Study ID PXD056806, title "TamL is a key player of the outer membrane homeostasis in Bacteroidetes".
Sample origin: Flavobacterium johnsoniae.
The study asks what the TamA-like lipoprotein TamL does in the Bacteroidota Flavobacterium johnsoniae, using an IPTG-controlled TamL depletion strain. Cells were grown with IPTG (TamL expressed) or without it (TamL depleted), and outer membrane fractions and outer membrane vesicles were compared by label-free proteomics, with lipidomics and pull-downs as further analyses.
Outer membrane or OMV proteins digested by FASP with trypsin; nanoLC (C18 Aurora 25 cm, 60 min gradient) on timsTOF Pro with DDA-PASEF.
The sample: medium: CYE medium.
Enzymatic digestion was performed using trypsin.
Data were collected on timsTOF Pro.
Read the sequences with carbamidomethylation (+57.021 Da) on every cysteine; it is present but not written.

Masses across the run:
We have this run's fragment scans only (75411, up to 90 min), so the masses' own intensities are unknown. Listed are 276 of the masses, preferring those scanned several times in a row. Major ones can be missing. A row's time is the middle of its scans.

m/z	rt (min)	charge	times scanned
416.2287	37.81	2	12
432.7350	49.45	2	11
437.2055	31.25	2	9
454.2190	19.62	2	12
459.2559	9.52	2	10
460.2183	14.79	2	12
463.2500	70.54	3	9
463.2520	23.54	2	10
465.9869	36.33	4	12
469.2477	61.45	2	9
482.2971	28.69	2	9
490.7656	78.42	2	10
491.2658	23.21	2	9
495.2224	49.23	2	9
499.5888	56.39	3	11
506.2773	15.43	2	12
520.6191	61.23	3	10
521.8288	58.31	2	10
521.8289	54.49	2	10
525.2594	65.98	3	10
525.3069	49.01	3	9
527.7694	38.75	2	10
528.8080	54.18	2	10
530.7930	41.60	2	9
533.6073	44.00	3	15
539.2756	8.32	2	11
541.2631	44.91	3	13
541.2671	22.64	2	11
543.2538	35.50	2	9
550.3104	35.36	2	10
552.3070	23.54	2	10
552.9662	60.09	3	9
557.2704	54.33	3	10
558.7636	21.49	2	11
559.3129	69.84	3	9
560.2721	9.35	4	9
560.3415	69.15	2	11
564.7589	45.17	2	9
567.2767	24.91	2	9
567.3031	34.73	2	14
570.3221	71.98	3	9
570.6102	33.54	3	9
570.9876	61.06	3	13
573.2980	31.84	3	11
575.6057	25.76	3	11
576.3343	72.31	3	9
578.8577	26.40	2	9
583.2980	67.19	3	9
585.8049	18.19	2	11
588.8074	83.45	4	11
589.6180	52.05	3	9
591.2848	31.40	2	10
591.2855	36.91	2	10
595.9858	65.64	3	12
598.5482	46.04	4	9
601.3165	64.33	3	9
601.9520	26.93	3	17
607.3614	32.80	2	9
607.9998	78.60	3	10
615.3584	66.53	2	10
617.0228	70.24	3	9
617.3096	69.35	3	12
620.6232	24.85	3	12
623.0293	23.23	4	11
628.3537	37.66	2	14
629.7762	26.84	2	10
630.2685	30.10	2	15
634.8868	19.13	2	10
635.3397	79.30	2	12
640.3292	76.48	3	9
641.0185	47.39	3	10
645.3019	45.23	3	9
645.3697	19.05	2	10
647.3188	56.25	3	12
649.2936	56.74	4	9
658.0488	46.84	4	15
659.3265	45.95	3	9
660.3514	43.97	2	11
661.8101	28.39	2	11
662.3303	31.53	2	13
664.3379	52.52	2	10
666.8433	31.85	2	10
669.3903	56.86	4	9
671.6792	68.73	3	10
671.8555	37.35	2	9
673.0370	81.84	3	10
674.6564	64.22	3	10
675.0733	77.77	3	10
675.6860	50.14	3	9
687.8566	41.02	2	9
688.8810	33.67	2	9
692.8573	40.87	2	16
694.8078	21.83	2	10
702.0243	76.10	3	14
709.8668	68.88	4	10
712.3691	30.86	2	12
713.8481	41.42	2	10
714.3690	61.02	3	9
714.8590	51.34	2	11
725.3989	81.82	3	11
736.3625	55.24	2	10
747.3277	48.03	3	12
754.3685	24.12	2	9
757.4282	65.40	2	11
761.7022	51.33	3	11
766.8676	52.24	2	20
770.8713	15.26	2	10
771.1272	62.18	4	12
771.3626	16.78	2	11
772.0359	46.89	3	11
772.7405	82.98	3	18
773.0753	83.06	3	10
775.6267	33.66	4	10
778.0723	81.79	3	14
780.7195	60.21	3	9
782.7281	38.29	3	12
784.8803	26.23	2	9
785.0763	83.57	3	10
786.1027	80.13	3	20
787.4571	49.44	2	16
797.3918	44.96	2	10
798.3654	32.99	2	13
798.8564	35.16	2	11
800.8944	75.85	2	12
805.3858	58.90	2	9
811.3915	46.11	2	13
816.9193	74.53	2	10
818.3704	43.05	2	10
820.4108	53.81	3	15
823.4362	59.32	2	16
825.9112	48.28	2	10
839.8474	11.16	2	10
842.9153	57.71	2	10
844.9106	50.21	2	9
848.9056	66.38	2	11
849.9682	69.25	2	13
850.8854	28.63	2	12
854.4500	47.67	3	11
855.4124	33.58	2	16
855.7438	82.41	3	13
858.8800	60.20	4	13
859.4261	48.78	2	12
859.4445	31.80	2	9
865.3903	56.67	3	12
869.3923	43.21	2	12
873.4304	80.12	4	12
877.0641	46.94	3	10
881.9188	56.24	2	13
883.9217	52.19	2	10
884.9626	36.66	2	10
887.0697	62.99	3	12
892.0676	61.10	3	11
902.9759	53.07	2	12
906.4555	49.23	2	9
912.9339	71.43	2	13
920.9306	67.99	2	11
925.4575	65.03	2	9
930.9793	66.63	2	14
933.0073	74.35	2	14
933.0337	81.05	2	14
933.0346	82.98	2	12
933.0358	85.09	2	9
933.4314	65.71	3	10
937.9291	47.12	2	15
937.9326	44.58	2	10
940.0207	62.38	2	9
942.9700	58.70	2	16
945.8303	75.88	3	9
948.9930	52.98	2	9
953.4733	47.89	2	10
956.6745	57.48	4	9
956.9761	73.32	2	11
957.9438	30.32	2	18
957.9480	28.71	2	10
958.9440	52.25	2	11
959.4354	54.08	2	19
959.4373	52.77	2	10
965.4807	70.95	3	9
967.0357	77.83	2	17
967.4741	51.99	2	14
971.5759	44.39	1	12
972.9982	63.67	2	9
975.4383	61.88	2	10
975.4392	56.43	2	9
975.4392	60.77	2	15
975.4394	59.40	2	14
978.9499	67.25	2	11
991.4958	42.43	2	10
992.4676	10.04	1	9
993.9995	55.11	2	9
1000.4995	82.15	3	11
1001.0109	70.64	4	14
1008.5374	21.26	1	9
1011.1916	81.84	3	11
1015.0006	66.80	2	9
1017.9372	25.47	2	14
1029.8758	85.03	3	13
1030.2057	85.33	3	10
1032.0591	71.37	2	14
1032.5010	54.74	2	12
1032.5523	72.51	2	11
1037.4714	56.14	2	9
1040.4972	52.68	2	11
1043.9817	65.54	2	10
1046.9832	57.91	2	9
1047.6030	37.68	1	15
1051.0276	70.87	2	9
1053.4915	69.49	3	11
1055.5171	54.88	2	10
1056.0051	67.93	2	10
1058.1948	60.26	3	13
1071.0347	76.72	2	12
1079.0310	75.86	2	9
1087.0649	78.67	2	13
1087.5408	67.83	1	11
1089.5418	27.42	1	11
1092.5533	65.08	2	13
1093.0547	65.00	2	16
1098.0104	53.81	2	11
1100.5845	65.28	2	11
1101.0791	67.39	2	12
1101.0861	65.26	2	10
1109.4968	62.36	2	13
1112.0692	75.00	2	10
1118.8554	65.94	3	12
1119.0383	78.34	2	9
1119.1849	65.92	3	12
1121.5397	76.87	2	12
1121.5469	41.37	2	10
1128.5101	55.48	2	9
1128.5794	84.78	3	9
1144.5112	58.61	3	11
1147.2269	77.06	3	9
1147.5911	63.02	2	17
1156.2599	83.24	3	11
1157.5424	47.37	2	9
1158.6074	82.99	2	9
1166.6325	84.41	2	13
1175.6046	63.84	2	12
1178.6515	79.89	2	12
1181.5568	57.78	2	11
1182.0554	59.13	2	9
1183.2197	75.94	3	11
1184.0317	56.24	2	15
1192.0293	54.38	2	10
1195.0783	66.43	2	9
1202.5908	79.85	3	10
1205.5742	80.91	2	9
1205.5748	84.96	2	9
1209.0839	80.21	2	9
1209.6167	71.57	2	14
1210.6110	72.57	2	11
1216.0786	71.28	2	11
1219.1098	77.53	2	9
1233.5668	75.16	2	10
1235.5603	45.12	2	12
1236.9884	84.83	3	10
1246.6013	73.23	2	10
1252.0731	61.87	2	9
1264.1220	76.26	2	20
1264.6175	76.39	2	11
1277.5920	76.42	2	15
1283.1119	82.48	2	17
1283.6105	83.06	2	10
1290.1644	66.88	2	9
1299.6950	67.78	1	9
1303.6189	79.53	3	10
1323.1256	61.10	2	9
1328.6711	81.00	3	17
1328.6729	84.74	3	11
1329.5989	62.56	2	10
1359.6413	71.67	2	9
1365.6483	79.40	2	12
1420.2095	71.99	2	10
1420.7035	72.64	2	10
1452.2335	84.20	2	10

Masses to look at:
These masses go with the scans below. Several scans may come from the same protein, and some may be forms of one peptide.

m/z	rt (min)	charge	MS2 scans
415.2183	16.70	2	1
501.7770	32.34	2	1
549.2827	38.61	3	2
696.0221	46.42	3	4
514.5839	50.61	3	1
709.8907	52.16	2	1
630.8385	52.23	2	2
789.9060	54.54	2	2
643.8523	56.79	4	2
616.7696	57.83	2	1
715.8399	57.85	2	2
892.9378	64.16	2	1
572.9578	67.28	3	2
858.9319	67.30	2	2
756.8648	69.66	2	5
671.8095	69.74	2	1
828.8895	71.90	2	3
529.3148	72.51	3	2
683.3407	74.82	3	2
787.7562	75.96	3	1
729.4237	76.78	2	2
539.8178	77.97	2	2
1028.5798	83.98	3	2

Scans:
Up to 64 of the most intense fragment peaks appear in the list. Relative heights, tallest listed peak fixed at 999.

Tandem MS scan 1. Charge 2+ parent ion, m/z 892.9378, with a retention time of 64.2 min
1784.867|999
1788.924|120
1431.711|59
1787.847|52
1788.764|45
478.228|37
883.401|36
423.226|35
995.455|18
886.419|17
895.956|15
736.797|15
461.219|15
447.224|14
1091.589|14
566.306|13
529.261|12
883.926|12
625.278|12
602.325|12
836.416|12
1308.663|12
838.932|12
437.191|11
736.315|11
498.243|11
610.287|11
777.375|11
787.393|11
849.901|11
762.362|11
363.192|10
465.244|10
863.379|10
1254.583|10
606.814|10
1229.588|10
Best candidate: KAYDSEGAQLIADFEK (60%)
Protein: Protein translocase subunit SecA (secA, A5F9W6), if the peptide is right
Annotation: 423.226 -> y3; 478.228 -> b4; 883.926 -> prec-H2O^2; 1091.589 -> y10; 1784.867 -> prec

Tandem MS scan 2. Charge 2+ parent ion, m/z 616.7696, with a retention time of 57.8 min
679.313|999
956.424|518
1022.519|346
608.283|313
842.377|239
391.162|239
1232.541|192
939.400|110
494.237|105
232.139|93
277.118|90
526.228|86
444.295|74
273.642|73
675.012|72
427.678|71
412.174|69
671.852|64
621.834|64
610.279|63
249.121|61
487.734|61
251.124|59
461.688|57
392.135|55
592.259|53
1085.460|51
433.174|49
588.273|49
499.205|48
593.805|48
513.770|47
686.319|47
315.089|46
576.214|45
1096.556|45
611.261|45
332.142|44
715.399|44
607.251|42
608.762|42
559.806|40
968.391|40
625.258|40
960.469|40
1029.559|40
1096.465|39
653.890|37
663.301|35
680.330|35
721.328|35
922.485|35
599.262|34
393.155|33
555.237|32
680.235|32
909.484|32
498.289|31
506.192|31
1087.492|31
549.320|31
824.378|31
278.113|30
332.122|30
Best candidate: FENYANFDGR (99%)
Protein: DUF805 domain-containing protein (Fjoh_0838, A5FLN8)
Annotation: 232.139 -> y2; 249.121 -> a2; 277.118 -> b2; 278.113 -> int. NY; 391.162 -> b3; 494.237 -> y4; 607.251 -> b5-H2O; 608.283 -> y5; 625.258 -> b5; 679.313 -> y6; 824.378 -> y7-H2O; 842.377 -> y7; 939.400 -> y8-NH3; 956.424 -> y8; 1085.460 -> y9

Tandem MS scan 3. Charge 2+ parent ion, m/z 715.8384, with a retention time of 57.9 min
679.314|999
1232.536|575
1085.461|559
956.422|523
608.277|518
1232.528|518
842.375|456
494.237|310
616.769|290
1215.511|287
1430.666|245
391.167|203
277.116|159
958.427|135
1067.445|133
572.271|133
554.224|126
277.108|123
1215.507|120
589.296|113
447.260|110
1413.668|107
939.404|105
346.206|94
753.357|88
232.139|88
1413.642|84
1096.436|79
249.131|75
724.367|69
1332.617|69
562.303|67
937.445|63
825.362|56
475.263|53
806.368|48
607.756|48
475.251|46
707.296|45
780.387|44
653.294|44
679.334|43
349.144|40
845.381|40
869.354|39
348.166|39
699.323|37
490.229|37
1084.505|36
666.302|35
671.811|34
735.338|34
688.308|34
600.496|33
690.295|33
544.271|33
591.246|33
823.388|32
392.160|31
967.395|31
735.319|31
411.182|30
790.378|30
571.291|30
Relative to scan 2, the neutral mass is about 198.14 Da heavier. Shared peaks include that scan's y2, y4, y5, y6, y7, y8 and y9. Moved by the same mass: scan 2's b2 to 475.251 (b4 here), b3 to 589.296 (b5 here), b5 to 823.388 (b7 here).
Best candidate: VVFENYANFDGR (99%)
Protein: DUF805 domain-containing protein (Fjoh_0838, A5FLN8)
Annotation: 232.139 -> y2; 277.116 -> int. FE; 447.260 -> a4; 475.251 -> b4; 490.229 -> int. VFEN; 494.237 -> y4; 554.224 -> int. FENY; 571.291 -> b5-H2O; 572.271 -> b5-NH3; 589.296 -> b5; 591.246 -> y5-NH3; 608.277 -> y5; 616.769 -> y10^2; 666.302 -> y11^2; 679.314 -> y6; 735.338 -> b6-NH3; 806.368 -> b7-NH3; 823.388 -> b7; 842.375 -> y7; 937.445 -> b8; 956.422 -> y8; 1067.445 -> y9-H2O; 1084.505 -> b9; 1085.461 -> y9; 1215.507 -> y10-NH3; 1232.536 -> y10; 1430.666 -> prec

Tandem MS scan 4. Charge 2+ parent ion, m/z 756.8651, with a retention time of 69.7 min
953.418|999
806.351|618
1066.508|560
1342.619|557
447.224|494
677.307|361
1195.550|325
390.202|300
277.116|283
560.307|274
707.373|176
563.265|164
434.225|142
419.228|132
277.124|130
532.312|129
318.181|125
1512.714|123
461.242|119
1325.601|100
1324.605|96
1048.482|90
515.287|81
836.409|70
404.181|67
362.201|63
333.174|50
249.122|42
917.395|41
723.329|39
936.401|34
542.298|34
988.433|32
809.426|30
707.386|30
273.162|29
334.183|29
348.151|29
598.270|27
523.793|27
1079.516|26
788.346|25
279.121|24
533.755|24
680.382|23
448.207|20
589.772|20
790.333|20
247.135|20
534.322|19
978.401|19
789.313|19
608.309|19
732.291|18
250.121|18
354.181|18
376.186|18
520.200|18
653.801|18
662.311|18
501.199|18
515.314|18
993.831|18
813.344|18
Best candidate: AVFEIFENETDAK (99%)
Protein: Phosphate transport regulator (SAMN05444388_105325, A0A1M7BC86)
Annotation: 249.122 -> int. FE-CO; 277.116 -> int. FE; 318.181 -> b3; 333.174 -> y3; 376.186 -> int. VFE; 390.202 -> int. FEI; 419.228 -> a4; 434.225 -> y4; 447.224 -> b4; 520.200 -> int. FENE; 532.312 -> a5; 533.755 -> y9^2; 542.298 -> b5-H2O; 560.307 -> b5; 563.265 -> y5; 589.772 -> y10-NH3^2; 598.270 -> y10^2; 677.307 -> y6; 707.373 -> b6; 788.346 -> y7-H2O; 789.313 -> y7-NH3; 806.351 -> y7; 836.409 -> b7; 936.401 -> y8-NH3; 953.418 -> y8; 1048.482 -> y9-H2O; 1066.508 -> y9; 1079.516 -> b9; 1195.550 -> y10; 1324.605 -> y11-H2O; 1325.601 -> y11-NH3; 1342.619 -> y11; 1512.714 -> prec

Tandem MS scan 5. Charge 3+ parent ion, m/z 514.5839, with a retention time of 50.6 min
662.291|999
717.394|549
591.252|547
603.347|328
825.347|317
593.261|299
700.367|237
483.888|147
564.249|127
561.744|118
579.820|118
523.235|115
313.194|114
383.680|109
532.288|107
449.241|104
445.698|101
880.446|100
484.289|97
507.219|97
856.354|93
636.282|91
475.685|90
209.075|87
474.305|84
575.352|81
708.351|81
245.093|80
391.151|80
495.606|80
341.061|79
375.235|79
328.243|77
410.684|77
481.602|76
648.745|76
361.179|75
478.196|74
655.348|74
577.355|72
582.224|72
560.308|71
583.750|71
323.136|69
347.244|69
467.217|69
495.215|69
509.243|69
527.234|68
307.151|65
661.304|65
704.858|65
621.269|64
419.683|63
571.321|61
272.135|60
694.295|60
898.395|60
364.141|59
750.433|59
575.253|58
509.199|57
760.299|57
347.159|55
Best candidate: KVVFENYAN[-17.0265]FDGR (40%)
Protein: DUF805 domain-containing protein (Fjoh_0838, A5FLN8), if the peptide is right
Annotation: 245.093 -> int. N[-17.0265]F; 323.136 -> y6-NH3^2; 474.305 -> b4; 575.352 -> a5; 591.252 -> y5; 603.347 -> b5; 662.291 -> y6; 700.367 -> b6-NH3; 717.394 -> b6; 825.347 -> y7; 880.446 -> b7

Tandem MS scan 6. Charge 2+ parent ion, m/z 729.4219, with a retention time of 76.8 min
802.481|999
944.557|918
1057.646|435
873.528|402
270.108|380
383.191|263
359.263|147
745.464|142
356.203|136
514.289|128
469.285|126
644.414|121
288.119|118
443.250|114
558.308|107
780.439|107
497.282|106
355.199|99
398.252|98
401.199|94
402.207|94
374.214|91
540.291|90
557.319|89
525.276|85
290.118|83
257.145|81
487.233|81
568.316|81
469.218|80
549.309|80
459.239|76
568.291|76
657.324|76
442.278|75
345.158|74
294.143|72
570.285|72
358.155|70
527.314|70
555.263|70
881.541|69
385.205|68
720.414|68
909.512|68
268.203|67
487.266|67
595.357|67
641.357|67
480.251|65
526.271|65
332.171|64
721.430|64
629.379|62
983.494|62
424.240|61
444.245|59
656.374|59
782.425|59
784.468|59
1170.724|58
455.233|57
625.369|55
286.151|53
Best candidate: AESLIAAGTWVLVK (99%)
Protein: Protein translocase subunit SecA (secA, A5F9W6)
Annotation: 270.108 -> b3-H2O; 288.119 -> b3; 345.158 -> int. GTW; 359.263 -> y3; 383.191 -> b4-H2O; 401.199 -> b4; 443.250 -> int. ESLI; 514.289 -> b5; 629.379 -> y12^2; 644.414 -> y5; 656.374 -> b7; 720.414 -> prec-H2O^2; 745.464 -> y6; 784.468 -> y7-H2O; 802.481 -> y7; 873.528 -> y8; 944.557 -> y9; 1057.646 -> y10; 1170.724 -> y11

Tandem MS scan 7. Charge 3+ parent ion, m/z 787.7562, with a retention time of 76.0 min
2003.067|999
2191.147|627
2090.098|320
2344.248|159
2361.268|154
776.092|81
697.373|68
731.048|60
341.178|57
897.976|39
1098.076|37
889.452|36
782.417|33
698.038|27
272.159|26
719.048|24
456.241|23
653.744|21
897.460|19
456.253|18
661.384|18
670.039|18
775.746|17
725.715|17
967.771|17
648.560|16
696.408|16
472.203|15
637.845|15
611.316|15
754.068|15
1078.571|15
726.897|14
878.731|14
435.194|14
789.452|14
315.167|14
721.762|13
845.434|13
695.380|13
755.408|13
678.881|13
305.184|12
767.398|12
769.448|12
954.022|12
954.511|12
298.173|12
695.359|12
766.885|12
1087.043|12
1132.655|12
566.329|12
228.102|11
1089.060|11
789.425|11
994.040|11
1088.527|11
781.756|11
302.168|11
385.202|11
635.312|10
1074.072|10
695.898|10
Best candidate: GITSPISEADFIKLNDIEITGK (85%)
Protein: Protein translocase subunit SecA (secA, A5F9W6)
Annotation: 272.159 -> b3; 298.173 -> int. SPI; 302.168 -> int. ITS; 305.184 -> y3; 341.178 -> b4-H2O; 456.241 -> b5; 472.203 -> int. NDIE; 695.898 -> y12^2; 697.373 -> y19^3; 731.048 -> y20^3; 767.398 -> b8-H2O; 781.756 -> prec-H2O^3; 889.452 -> y8; 2003.067 -> y18; 2090.098 -> y19; 2191.147 -> y20

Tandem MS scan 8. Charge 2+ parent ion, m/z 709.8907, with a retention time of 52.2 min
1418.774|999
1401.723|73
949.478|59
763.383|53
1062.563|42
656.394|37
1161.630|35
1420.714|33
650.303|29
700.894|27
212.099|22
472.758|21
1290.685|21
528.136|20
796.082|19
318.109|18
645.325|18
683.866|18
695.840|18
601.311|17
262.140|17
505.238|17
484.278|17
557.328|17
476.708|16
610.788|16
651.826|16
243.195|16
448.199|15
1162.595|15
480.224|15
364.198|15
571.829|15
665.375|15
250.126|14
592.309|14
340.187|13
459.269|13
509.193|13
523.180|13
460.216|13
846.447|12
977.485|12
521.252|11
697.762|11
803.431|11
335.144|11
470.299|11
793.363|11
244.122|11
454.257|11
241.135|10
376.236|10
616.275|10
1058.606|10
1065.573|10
Best candidate: KEVLSVLESATDK (99%)
Protein: Phosphate transport regulator (SAMN05444388_105325, A0A1M7BC86)
Annotation: 262.140 -> y2; 340.187 -> b3-NH3; 376.236 -> b7-H2O^2; 470.299 -> b4; 484.278 -> b9-H2O^2; 521.252 -> y5; 557.328 -> b5; 650.303 -> y6; 656.394 -> b6; 700.894 -> prec-H2O^2; 763.383 -> y7; 949.478 -> y9; 1062.563 -> y10; 1161.630 -> y11; 1290.685 -> y12; 1418.774 -> prec

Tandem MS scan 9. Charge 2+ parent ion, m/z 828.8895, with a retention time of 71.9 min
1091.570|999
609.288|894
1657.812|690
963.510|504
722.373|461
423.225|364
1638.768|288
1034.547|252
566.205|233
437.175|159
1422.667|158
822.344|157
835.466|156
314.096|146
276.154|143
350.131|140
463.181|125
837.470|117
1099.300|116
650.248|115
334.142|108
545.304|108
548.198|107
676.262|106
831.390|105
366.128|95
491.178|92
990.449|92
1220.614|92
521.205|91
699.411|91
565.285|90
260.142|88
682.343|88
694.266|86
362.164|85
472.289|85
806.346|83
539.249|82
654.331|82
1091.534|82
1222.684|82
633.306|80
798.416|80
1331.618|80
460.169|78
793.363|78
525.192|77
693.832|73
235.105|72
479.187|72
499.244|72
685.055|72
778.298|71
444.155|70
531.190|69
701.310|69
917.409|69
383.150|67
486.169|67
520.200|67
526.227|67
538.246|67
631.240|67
Best candidate: AYDSEGAQLIADFEK (99%)
Protein: Protein translocase subunit SecA (secA, A5F9W6)
Annotation: 235.105 -> b2; 276.154 -> y2; 350.131 -> b3; 366.128 -> int. YDS; 423.225 -> y3; 437.175 -> b4; 463.181 -> int. ADFE; 538.246 -> y4; 548.198 -> b5-H2O; 566.205 -> b5; 609.288 -> y5; 654.331 -> y12^2; 676.262 -> b7-H2O; 694.266 -> b7; 722.373 -> y6; 793.363 -> y14^2; 835.466 -> y7; 917.409 -> b9-H2O; 963.510 -> y8; 1034.547 -> y9; 1091.570 -> y10; 1220.614 -> y11; 1422.667 -> y13

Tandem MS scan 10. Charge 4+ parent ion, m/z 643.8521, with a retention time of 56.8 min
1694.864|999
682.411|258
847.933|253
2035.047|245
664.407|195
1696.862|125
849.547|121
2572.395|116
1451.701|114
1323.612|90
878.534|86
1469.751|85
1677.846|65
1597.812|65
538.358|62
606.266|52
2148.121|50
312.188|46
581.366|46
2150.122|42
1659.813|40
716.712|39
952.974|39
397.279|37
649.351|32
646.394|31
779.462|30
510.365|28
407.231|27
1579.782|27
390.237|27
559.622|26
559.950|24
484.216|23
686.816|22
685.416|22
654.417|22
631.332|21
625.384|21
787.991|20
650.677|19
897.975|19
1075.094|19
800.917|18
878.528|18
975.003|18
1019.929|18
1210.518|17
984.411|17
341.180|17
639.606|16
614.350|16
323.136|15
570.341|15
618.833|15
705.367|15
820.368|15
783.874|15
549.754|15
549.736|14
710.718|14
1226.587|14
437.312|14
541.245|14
Best candidate: TPLIISGPVPQGDRHEFNELKPK (90%)
Protein: Protein translocase subunit SecA (secA, A5F9W6)
Annotation: 312.188 -> b3; 341.180 -> int. SGPV; 437.312 -> int. PLII; 510.365 -> a5; 538.358 -> b5; 581.366 -> int. PLIISG; 625.384 -> b6; 639.606 -> prec-NH3^4; 649.351 -> y10^2; 654.417 -> a7; 664.407 -> b7-H2O; 682.411 -> b7; 716.712 -> y19^3; 779.462 -> b8; 847.933 -> y14^2; 878.534 -> b9; 1469.751 -> y12; 1579.782 -> y13-H2O; 1597.812 -> y13; 1677.846 -> y14-NH3; 1694.864 -> y14; 2035.047 -> y18; 2148.121 -> y19; 2572.395 -> prec

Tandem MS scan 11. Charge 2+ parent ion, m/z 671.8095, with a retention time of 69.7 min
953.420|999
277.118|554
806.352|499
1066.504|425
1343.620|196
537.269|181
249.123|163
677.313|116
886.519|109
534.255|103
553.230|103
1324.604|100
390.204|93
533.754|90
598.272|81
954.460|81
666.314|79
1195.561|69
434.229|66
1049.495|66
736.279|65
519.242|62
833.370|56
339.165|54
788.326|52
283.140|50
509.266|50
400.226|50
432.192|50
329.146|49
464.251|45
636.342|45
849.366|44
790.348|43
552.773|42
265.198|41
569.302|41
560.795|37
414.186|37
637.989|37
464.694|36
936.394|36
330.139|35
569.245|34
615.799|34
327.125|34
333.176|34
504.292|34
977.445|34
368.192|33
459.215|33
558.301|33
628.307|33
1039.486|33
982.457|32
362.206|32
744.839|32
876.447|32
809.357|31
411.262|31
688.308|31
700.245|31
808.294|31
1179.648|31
Compared with scan 4, this peptide measures about 170.11 Da lighter. The peaks in common include scan 4's y4, y6, y7, y8, y9, y9^2, y10 and y10^2. Moved by the same mass: scan 4's b4 to 277.118 (b2 here), b5 to 390.204 (b3 here), b6 to 537.269 (b4 here), b7 to 666.314 (b5 here).
Best candidate: FEIFENETDAK (99%)
Protein: Phosphate transport regulator (SAMN05444388_105325, A0A1M7BC86)
Annotation: 249.123 -> a2; 277.118 -> b2; 333.176 -> y3; 339.165 -> y6^2; 362.206 -> a3; 390.204 -> b3; 434.229 -> y4; 519.242 -> int. EIFE; 533.754 -> y9^2; 534.255 -> y9^2 iso1; 537.269 -> b4; 598.272 -> y10^2; 666.314 -> b5; 677.313 -> y6; 806.352 -> y7; 936.394 -> y8-NH3; 953.420 -> y8; 1049.495 -> y9-NH3; 1066.504 -> y9; 1195.561 -> y10

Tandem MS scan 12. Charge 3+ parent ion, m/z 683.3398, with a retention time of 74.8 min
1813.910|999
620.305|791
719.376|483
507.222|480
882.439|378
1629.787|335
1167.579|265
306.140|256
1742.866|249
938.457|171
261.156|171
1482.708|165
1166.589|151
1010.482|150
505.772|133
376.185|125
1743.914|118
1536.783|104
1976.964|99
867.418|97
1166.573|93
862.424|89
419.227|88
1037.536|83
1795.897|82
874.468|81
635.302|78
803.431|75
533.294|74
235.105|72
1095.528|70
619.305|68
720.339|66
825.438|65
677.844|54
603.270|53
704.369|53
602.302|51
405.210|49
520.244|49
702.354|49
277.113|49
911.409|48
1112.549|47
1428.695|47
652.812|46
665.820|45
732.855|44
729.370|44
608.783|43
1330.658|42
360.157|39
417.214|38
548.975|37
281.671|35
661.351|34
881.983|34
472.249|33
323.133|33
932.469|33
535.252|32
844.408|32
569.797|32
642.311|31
Best candidate: AYALFEKDVEYVIMDNK (99%)
Protein: Protein translocase subunit SecA (secA, A5F9W6)
Annotation: 235.105 -> b2; 261.156 -> y2; 306.140 -> b3; 360.157 -> int. IMD; 376.185 -> y3; 405.210 -> int. FEK; 419.227 -> b4; 507.222 -> y4; 602.302 -> y5-H2O; 603.270 -> y5-NH3; 620.305 -> y5; 702.354 -> y6-NH3; 719.376 -> y6; 732.855 -> y12-H2O^2; 882.439 -> y7; 938.457 -> b8; 1037.536 -> b9; 1166.573 -> b10; 1428.695 -> b12; 1482.708 -> y12; 1629.787 -> y13; 1742.866 -> y14; 1795.897 -> y15-H2O; 1813.910 -> y15; 1976.964 -> y16

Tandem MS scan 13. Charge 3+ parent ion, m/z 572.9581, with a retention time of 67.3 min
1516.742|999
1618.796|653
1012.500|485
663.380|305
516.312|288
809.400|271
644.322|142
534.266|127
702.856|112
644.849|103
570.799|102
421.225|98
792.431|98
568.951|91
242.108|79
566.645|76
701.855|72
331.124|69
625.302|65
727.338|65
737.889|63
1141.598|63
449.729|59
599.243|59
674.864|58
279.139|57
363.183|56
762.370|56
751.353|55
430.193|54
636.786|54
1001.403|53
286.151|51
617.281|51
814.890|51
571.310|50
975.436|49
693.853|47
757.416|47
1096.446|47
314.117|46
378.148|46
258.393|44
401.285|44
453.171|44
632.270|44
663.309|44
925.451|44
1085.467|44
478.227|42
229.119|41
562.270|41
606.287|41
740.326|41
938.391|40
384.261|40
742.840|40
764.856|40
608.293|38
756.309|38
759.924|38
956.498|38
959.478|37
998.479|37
Best candidate: VTNDFKGYEFDLIR (99%)
Protein: Protein translocase subunit SecA (secA, A5F9W6)
Annotation: 229.119 -> int. DL; 331.124 -> int. TND; 384.261 -> y3-NH3; 401.285 -> y3; 430.193 -> b4; 478.227 -> int. KGYE; 516.312 -> y4; 570.799 -> y9^2; 663.380 -> y5; 701.855 -> y11^2; 762.370 -> b7; 792.431 -> y6; 809.400 -> y13^2; 925.451 -> b8; 1012.500 -> y8; 1516.742 -> y12

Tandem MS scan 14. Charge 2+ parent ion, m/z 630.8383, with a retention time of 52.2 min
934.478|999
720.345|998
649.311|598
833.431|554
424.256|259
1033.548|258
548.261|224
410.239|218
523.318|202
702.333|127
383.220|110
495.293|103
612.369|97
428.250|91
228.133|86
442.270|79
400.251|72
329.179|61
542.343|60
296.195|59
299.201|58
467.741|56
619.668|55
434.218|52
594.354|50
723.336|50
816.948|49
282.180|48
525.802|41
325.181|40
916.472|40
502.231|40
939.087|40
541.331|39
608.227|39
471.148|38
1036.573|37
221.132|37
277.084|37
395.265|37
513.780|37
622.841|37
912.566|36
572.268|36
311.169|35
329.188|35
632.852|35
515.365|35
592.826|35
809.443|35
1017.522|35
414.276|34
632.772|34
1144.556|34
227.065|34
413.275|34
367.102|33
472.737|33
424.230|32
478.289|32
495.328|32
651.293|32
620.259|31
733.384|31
Best candidate: AGVVTIATNMAGR (99%)
Protein: Protein translocase subunit SecA (secA, A5F9W6)
Annotation: 228.133 -> b3; 410.239 -> b5-H2O; 413.275 -> int. VVTI; 428.250 -> b5; 434.218 -> y4; 467.741 -> y9^2; 523.318 -> b6-H2O; 541.331 -> b6; 548.261 -> y5; 594.354 -> b7-H2O; 612.369 -> b7; 649.311 -> y6; 702.333 -> y7-H2O; 720.345 -> y7; 809.443 -> b9-H2O; 833.431 -> y8; 916.472 -> y9-H2O; 934.478 -> y9; 1033.548 -> y10

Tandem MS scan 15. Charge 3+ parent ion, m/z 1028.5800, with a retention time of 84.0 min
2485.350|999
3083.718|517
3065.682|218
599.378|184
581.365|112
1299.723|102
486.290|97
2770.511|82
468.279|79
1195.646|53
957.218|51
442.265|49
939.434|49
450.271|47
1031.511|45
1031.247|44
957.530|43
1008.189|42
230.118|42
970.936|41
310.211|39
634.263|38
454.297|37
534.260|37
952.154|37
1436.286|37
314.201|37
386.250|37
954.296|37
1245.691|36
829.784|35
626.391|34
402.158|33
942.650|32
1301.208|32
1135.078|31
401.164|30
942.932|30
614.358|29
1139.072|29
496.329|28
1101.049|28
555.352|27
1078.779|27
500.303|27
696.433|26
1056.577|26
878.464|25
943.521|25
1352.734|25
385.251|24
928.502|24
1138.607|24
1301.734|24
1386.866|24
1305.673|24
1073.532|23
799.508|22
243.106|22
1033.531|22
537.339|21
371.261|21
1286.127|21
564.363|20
Best candidate: TLVATLPLYLNALTGNGVHLVTVNDYLAK (60%)
Protein: Protein translocase subunit SecA (secA, A5F9W6), if the peptide is right
Annotation: 314.201 -> b3; 385.251 -> b4; 468.279 -> b5-H2O; 486.290 -> b5; 581.365 -> b6-H2O; 599.378 -> b6; 696.433 -> b7; 1056.577 -> y20^2; 1299.723 -> y24^2; 2485.350 -> y23; 2770.511 -> y26; 3083.718 -> prec

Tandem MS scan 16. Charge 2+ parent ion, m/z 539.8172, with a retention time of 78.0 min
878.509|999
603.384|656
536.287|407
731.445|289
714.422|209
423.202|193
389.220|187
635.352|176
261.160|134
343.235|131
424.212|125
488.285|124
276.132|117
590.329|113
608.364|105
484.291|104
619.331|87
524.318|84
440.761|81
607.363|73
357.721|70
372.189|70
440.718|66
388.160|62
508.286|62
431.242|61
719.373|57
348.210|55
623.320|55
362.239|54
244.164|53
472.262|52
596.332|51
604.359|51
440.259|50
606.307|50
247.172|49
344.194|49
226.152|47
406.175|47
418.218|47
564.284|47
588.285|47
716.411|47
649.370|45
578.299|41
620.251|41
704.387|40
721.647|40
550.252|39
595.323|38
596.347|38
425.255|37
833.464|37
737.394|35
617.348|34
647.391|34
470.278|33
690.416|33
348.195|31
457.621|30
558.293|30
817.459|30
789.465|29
Best candidate: SIFQFLVPK (99%)
Protein: Phosphate transport regulator (SAMN05444388_105325, A0A1M7BC86)
Annotation: 244.164 -> y2; 261.160 -> int. IF; 343.235 -> y3; 348.195 -> b3; 389.220 -> int. IFQ; 423.202 -> int. FQF; 431.242 -> y7-NH3^2; 488.285 -> int. QFLV; 536.287 -> int. IFQF; 595.323 -> a5; 603.384 -> y5; 623.320 -> b5; 714.422 -> y6-NH3; 719.373 -> b6-NH3; 731.445 -> y6; 817.459 -> b7-H2O; 878.509 -> y7

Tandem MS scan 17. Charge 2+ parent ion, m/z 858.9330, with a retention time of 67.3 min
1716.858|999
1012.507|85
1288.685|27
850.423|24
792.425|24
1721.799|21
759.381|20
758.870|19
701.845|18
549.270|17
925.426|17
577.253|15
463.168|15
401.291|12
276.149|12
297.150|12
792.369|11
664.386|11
The same neutral mass as scan 13, in a different charge state and at about the same time. Shared peaks include scan 13's y3, y6, y8 and y11^2.
Best candidate: VTNDFKGYEFDLIR (90%)
Protein: Protein translocase subunit SecA (secA, A5F9W6)
Annotation: 297.150 -> b3-H2O; 401.291 -> y3; 577.253 -> b5; 701.845 -> y11^2; 758.870 -> y12^2; 792.425 -> y6; 850.423 -> prec-NH3^2; 925.426 -> b8; 1012.507 -> y8; 1716.858 -> prec

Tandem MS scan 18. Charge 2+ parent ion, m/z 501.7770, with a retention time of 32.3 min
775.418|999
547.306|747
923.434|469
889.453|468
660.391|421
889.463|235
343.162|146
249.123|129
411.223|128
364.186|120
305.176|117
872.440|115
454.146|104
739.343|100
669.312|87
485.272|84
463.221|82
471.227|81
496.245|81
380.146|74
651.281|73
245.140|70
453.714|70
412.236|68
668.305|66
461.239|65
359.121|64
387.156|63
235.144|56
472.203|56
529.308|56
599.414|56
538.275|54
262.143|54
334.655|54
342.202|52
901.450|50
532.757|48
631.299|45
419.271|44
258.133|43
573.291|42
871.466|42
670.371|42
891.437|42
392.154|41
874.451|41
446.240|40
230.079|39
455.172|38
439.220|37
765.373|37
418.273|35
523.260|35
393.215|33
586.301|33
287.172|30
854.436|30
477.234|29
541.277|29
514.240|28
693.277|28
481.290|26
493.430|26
Best candidate: LNDIEITGK (99%)
Protein: Protein translocase subunit SecA (secA, A5F9W6)
Annotation: 230.079 -> int. ND; 287.172 -> y3-H2O; 343.162 -> b3; 439.220 -> b4-NH3; 472.203 -> int. NDIE; 547.306 -> y5; 660.391 -> y6; 775.418 -> y7; 872.440 -> y8-NH3; 889.463 -> y8
Probably co-isolated: YVTFAPSAPGHDSR/3 at m/z 502.24, with 364.186 -> b3; 514.240 -> y4; 739.343 -> y7; 923.434 -> y9

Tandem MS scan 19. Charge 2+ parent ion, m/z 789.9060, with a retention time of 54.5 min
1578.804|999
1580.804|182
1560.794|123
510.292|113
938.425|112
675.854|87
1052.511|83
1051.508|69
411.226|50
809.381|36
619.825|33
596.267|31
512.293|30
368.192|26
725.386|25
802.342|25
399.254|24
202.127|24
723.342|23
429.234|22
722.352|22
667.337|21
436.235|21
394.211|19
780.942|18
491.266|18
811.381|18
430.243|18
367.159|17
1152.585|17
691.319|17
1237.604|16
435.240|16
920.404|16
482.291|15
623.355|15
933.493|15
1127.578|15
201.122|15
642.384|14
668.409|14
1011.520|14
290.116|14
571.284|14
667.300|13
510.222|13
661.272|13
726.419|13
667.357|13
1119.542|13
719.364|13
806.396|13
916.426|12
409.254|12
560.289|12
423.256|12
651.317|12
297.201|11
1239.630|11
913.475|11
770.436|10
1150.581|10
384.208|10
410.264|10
Best candidate: EVLSVLESATDKCK (99%)
Protein: Phosphate transport regulator (SAMN05444388_105325, A0A1M7BC86)
Annotation: 201.122 -> a2; 290.116 -> y2-NH3; 411.226 -> b4-H2O; 429.234 -> b4; 435.240 -> y3; 510.292 -> b5-H2O; 651.317 -> y5; 667.337 -> y12-NH3^2; 675.854 -> y12^2; 722.352 -> y6; 725.386 -> y13^2; 770.436 -> b7; 809.381 -> y7; 920.404 -> y8-H2O; 938.425 -> y8; 1011.520 -> b10-H2O; 1051.508 -> y9; 1052.511 -> y9 iso1; 1150.581 -> y10; 1237.604 -> y11; 1578.804 -> prec

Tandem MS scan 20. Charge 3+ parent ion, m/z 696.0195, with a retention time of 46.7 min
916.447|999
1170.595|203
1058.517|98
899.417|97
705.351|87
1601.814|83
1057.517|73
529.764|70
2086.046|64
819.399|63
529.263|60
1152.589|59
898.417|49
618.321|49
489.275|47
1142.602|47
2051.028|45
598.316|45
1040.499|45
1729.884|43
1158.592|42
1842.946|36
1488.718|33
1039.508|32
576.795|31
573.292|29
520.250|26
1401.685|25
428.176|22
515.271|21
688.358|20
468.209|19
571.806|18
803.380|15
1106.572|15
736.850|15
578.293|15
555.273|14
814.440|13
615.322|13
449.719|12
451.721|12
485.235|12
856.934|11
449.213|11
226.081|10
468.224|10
Best candidate: ENLQLSKDEIPNSESINR (99%)
Protein: Protein translocase subunit SecA (secA, A5F9W6)
Annotation: 226.081 -> b2-H2O; 428.176 -> int. PNSE; 449.719 -> y8-H2O^2; 468.209 -> b4-NH3; 485.235 -> b4; 489.275 -> y4; 515.271 -> y9^2; 520.250 -> b9-H2O^2; 529.263 -> b9^2; 529.764 -> b9^2 iso1; 576.795 -> b10-H2O^2; 598.316 -> b5; 618.321 -> y5; 705.351 -> y6; 819.399 -> y7; 856.934 -> y15-NH3^2; 899.417 -> y8-NH3; 916.447 -> y8; 1039.508 -> b9-H2O; 1040.499 -> b9-NH3; 1057.517 -> b9; 1142.602 -> a10; 1152.589 -> b10-H2O; 1158.592 -> y10; 1170.595 -> b10; 1401.685 -> y12; 1488.718 -> y13; 1601.814 -> y14; 1729.884 -> y15; 1842.946 -> y16; 2086.046 -> prec

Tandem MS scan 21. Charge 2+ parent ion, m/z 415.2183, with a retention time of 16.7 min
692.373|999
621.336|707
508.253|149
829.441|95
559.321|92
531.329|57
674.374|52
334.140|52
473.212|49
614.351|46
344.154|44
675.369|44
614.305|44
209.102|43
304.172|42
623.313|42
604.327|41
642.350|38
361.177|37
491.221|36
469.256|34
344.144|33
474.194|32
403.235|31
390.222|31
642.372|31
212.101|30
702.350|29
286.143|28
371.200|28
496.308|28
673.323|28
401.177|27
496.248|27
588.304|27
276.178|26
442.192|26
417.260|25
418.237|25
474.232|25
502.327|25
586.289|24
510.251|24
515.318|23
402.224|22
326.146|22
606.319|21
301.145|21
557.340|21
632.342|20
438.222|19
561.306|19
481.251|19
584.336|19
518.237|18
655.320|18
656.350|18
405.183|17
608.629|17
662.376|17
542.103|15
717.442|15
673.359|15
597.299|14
Best candidate: HALFGER (99%)
Protein: Protein translocase subunit SecA (secA, A5F9W6)
Annotation: 209.102 -> b2; 334.140 -> int. FGE; 344.154 -> y3-NH3; 469.256 -> b4; 491.221 -> y4-NH3; 508.253 -> y4; 621.336 -> y5; 655.320 -> b6; 692.373 -> y6

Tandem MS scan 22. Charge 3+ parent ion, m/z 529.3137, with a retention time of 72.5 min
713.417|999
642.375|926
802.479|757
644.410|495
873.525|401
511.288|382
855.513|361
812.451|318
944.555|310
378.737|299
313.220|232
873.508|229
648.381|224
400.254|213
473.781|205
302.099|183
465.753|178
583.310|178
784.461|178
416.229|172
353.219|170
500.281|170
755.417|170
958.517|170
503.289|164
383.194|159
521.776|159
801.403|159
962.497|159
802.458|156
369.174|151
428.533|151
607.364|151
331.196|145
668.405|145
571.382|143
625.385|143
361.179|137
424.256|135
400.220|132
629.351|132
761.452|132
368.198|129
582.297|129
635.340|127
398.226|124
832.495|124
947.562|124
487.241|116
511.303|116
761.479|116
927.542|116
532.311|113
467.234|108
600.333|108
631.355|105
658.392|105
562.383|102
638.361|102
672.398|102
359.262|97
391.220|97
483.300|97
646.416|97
Against scan 6, this peptide measures about 128.09 Da heavier. Shared peaks include scan 6's y3, y5, y7, y8 and y9. Moved by the same mass: that scan's b5 to 642.375 (b6 here), b7 to 784.461 (b8 here).
Best candidate: KAESLIAAGTWVLVK (90%)
Protein: Protein translocase subunit SecA (secA, A5F9W6)
Annotation: 359.262 -> y3; 500.281 -> int. TWVL; 511.288 -> b5-H2O; 642.375 -> b6; 644.410 -> y5; 713.417 -> b7; 784.461 -> b8; 802.479 -> y7; 855.513 -> y8-H2O; 873.525 -> y8; 927.542 -> y9-NH3; 944.555 -> y9

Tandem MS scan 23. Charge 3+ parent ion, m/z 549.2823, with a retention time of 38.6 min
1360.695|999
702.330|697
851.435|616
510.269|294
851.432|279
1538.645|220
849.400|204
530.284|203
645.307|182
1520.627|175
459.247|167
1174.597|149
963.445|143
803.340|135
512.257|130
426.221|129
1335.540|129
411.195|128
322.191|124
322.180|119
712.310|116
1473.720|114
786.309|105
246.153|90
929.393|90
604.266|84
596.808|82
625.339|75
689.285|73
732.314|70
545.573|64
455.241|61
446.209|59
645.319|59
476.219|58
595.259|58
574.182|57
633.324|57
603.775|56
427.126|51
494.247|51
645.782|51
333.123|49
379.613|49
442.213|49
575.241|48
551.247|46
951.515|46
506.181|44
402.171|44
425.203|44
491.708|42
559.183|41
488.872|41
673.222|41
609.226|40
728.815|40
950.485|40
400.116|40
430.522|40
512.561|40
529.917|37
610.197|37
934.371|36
Best candidate: GDLPAQNVPEIHEAR (90%)
Protein: Protein translocase subunit SecA (secA, A5F9W6)
Annotation: 246.153 -> y2; 411.195 -> int. PAQN; 426.221 -> y7^2; 494.247 -> y4-H2O; 510.269 -> int. PAQNV; 512.257 -> y4; 596.808 -> y10^2; 625.339 -> y5; 851.435 -> y7; 1174.597 -> y10-H2O; 1360.695 -> y12

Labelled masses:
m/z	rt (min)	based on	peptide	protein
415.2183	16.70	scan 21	HALFGER	secA
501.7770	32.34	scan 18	LNDIEITGK	secA
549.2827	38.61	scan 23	GDLPAQNVPEIHEAR	secA
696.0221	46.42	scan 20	ENLQLSKDEIPNSESINR	secA
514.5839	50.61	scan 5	KVVFENYAN[-17.0265]FDGR (only a guess)	DUF805 domain-containing protein (A5FLN8), if the peptide is right
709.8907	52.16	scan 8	KEVLSVLESATDK	Phosphate transport regulator (A0A1M7BC86)
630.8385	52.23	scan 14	AGVVTIATNMAGR	secA
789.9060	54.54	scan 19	EVLSVLESATDKCK	Phosphate transport regulator (A0A1M7BC86)
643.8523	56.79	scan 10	TPLIISGPVPQGDRHEFNELKPK	secA
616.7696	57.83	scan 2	FENYANFDGR	DUF805 domain-containing protein (A5FLN8)
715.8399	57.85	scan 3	VVFENYANFDGR	DUF805 domain-containing protein (A5FLN8)
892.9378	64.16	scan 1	KAYDSEGAQLIADFEK (uncertain)	secA, if the peptide is right
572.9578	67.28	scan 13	VTNDFKGYEFDLIR	secA
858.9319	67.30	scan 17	VTNDFKGYEFDLIR	secA
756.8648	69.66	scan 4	AVFEIFENETDAK	Phosphate transport regulator (A0A1M7BC86)
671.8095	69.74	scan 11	FEIFENETDAK	Phosphate transport regulator (A0A1M7BC86)
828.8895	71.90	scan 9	AYDSEGAQLIADFEK	secA
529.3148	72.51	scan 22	KAESLIAAGTWVLVK	secA
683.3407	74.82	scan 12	AYALFEKDVEYVIMDNK	secA
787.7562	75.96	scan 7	GITSPISEADFIKLNDIEITGK	secA
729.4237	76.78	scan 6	AESLIAAGTWVLVK	secA
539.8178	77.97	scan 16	SIFQFLVPK	Phosphate transport regulator (A0A1M7BC86)
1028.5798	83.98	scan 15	TLVATLPLYLNALTGNGVHLVTVNDYLAK (uncertain)	secA, if the peptide is right

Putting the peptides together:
- Scans 2 and 3: 2 peptides of DUF805 domain-containing protein (Fjoh_0838, A5FLN8). These scans cover residues 8-19 of its 123 residues. Scan 5 may belong here too.
- Scans 4, 8, 11, 16 and 19: 5 peptides of Phosphate transport regulator (SAMN05444388_105325, A0A1M7BC86). These scans cover residues 5-13, 168-180 and 186-200 of its 214 residues.
- Scans 6, 7, 9, 10, 12, 13, 14, 17, 18, 20, 21, 22 and 23: 12 peptides of Protein translocase subunit SecA (secA, A5F9W6). These scans cover residues 312-334, 496-512, 677-689, 816-822, 844-857, 860-881, 939-953, 1018-1032, 1039-1056 and 1100-1114 of its 1114 residues. Scans 1 and 15 may belong here too.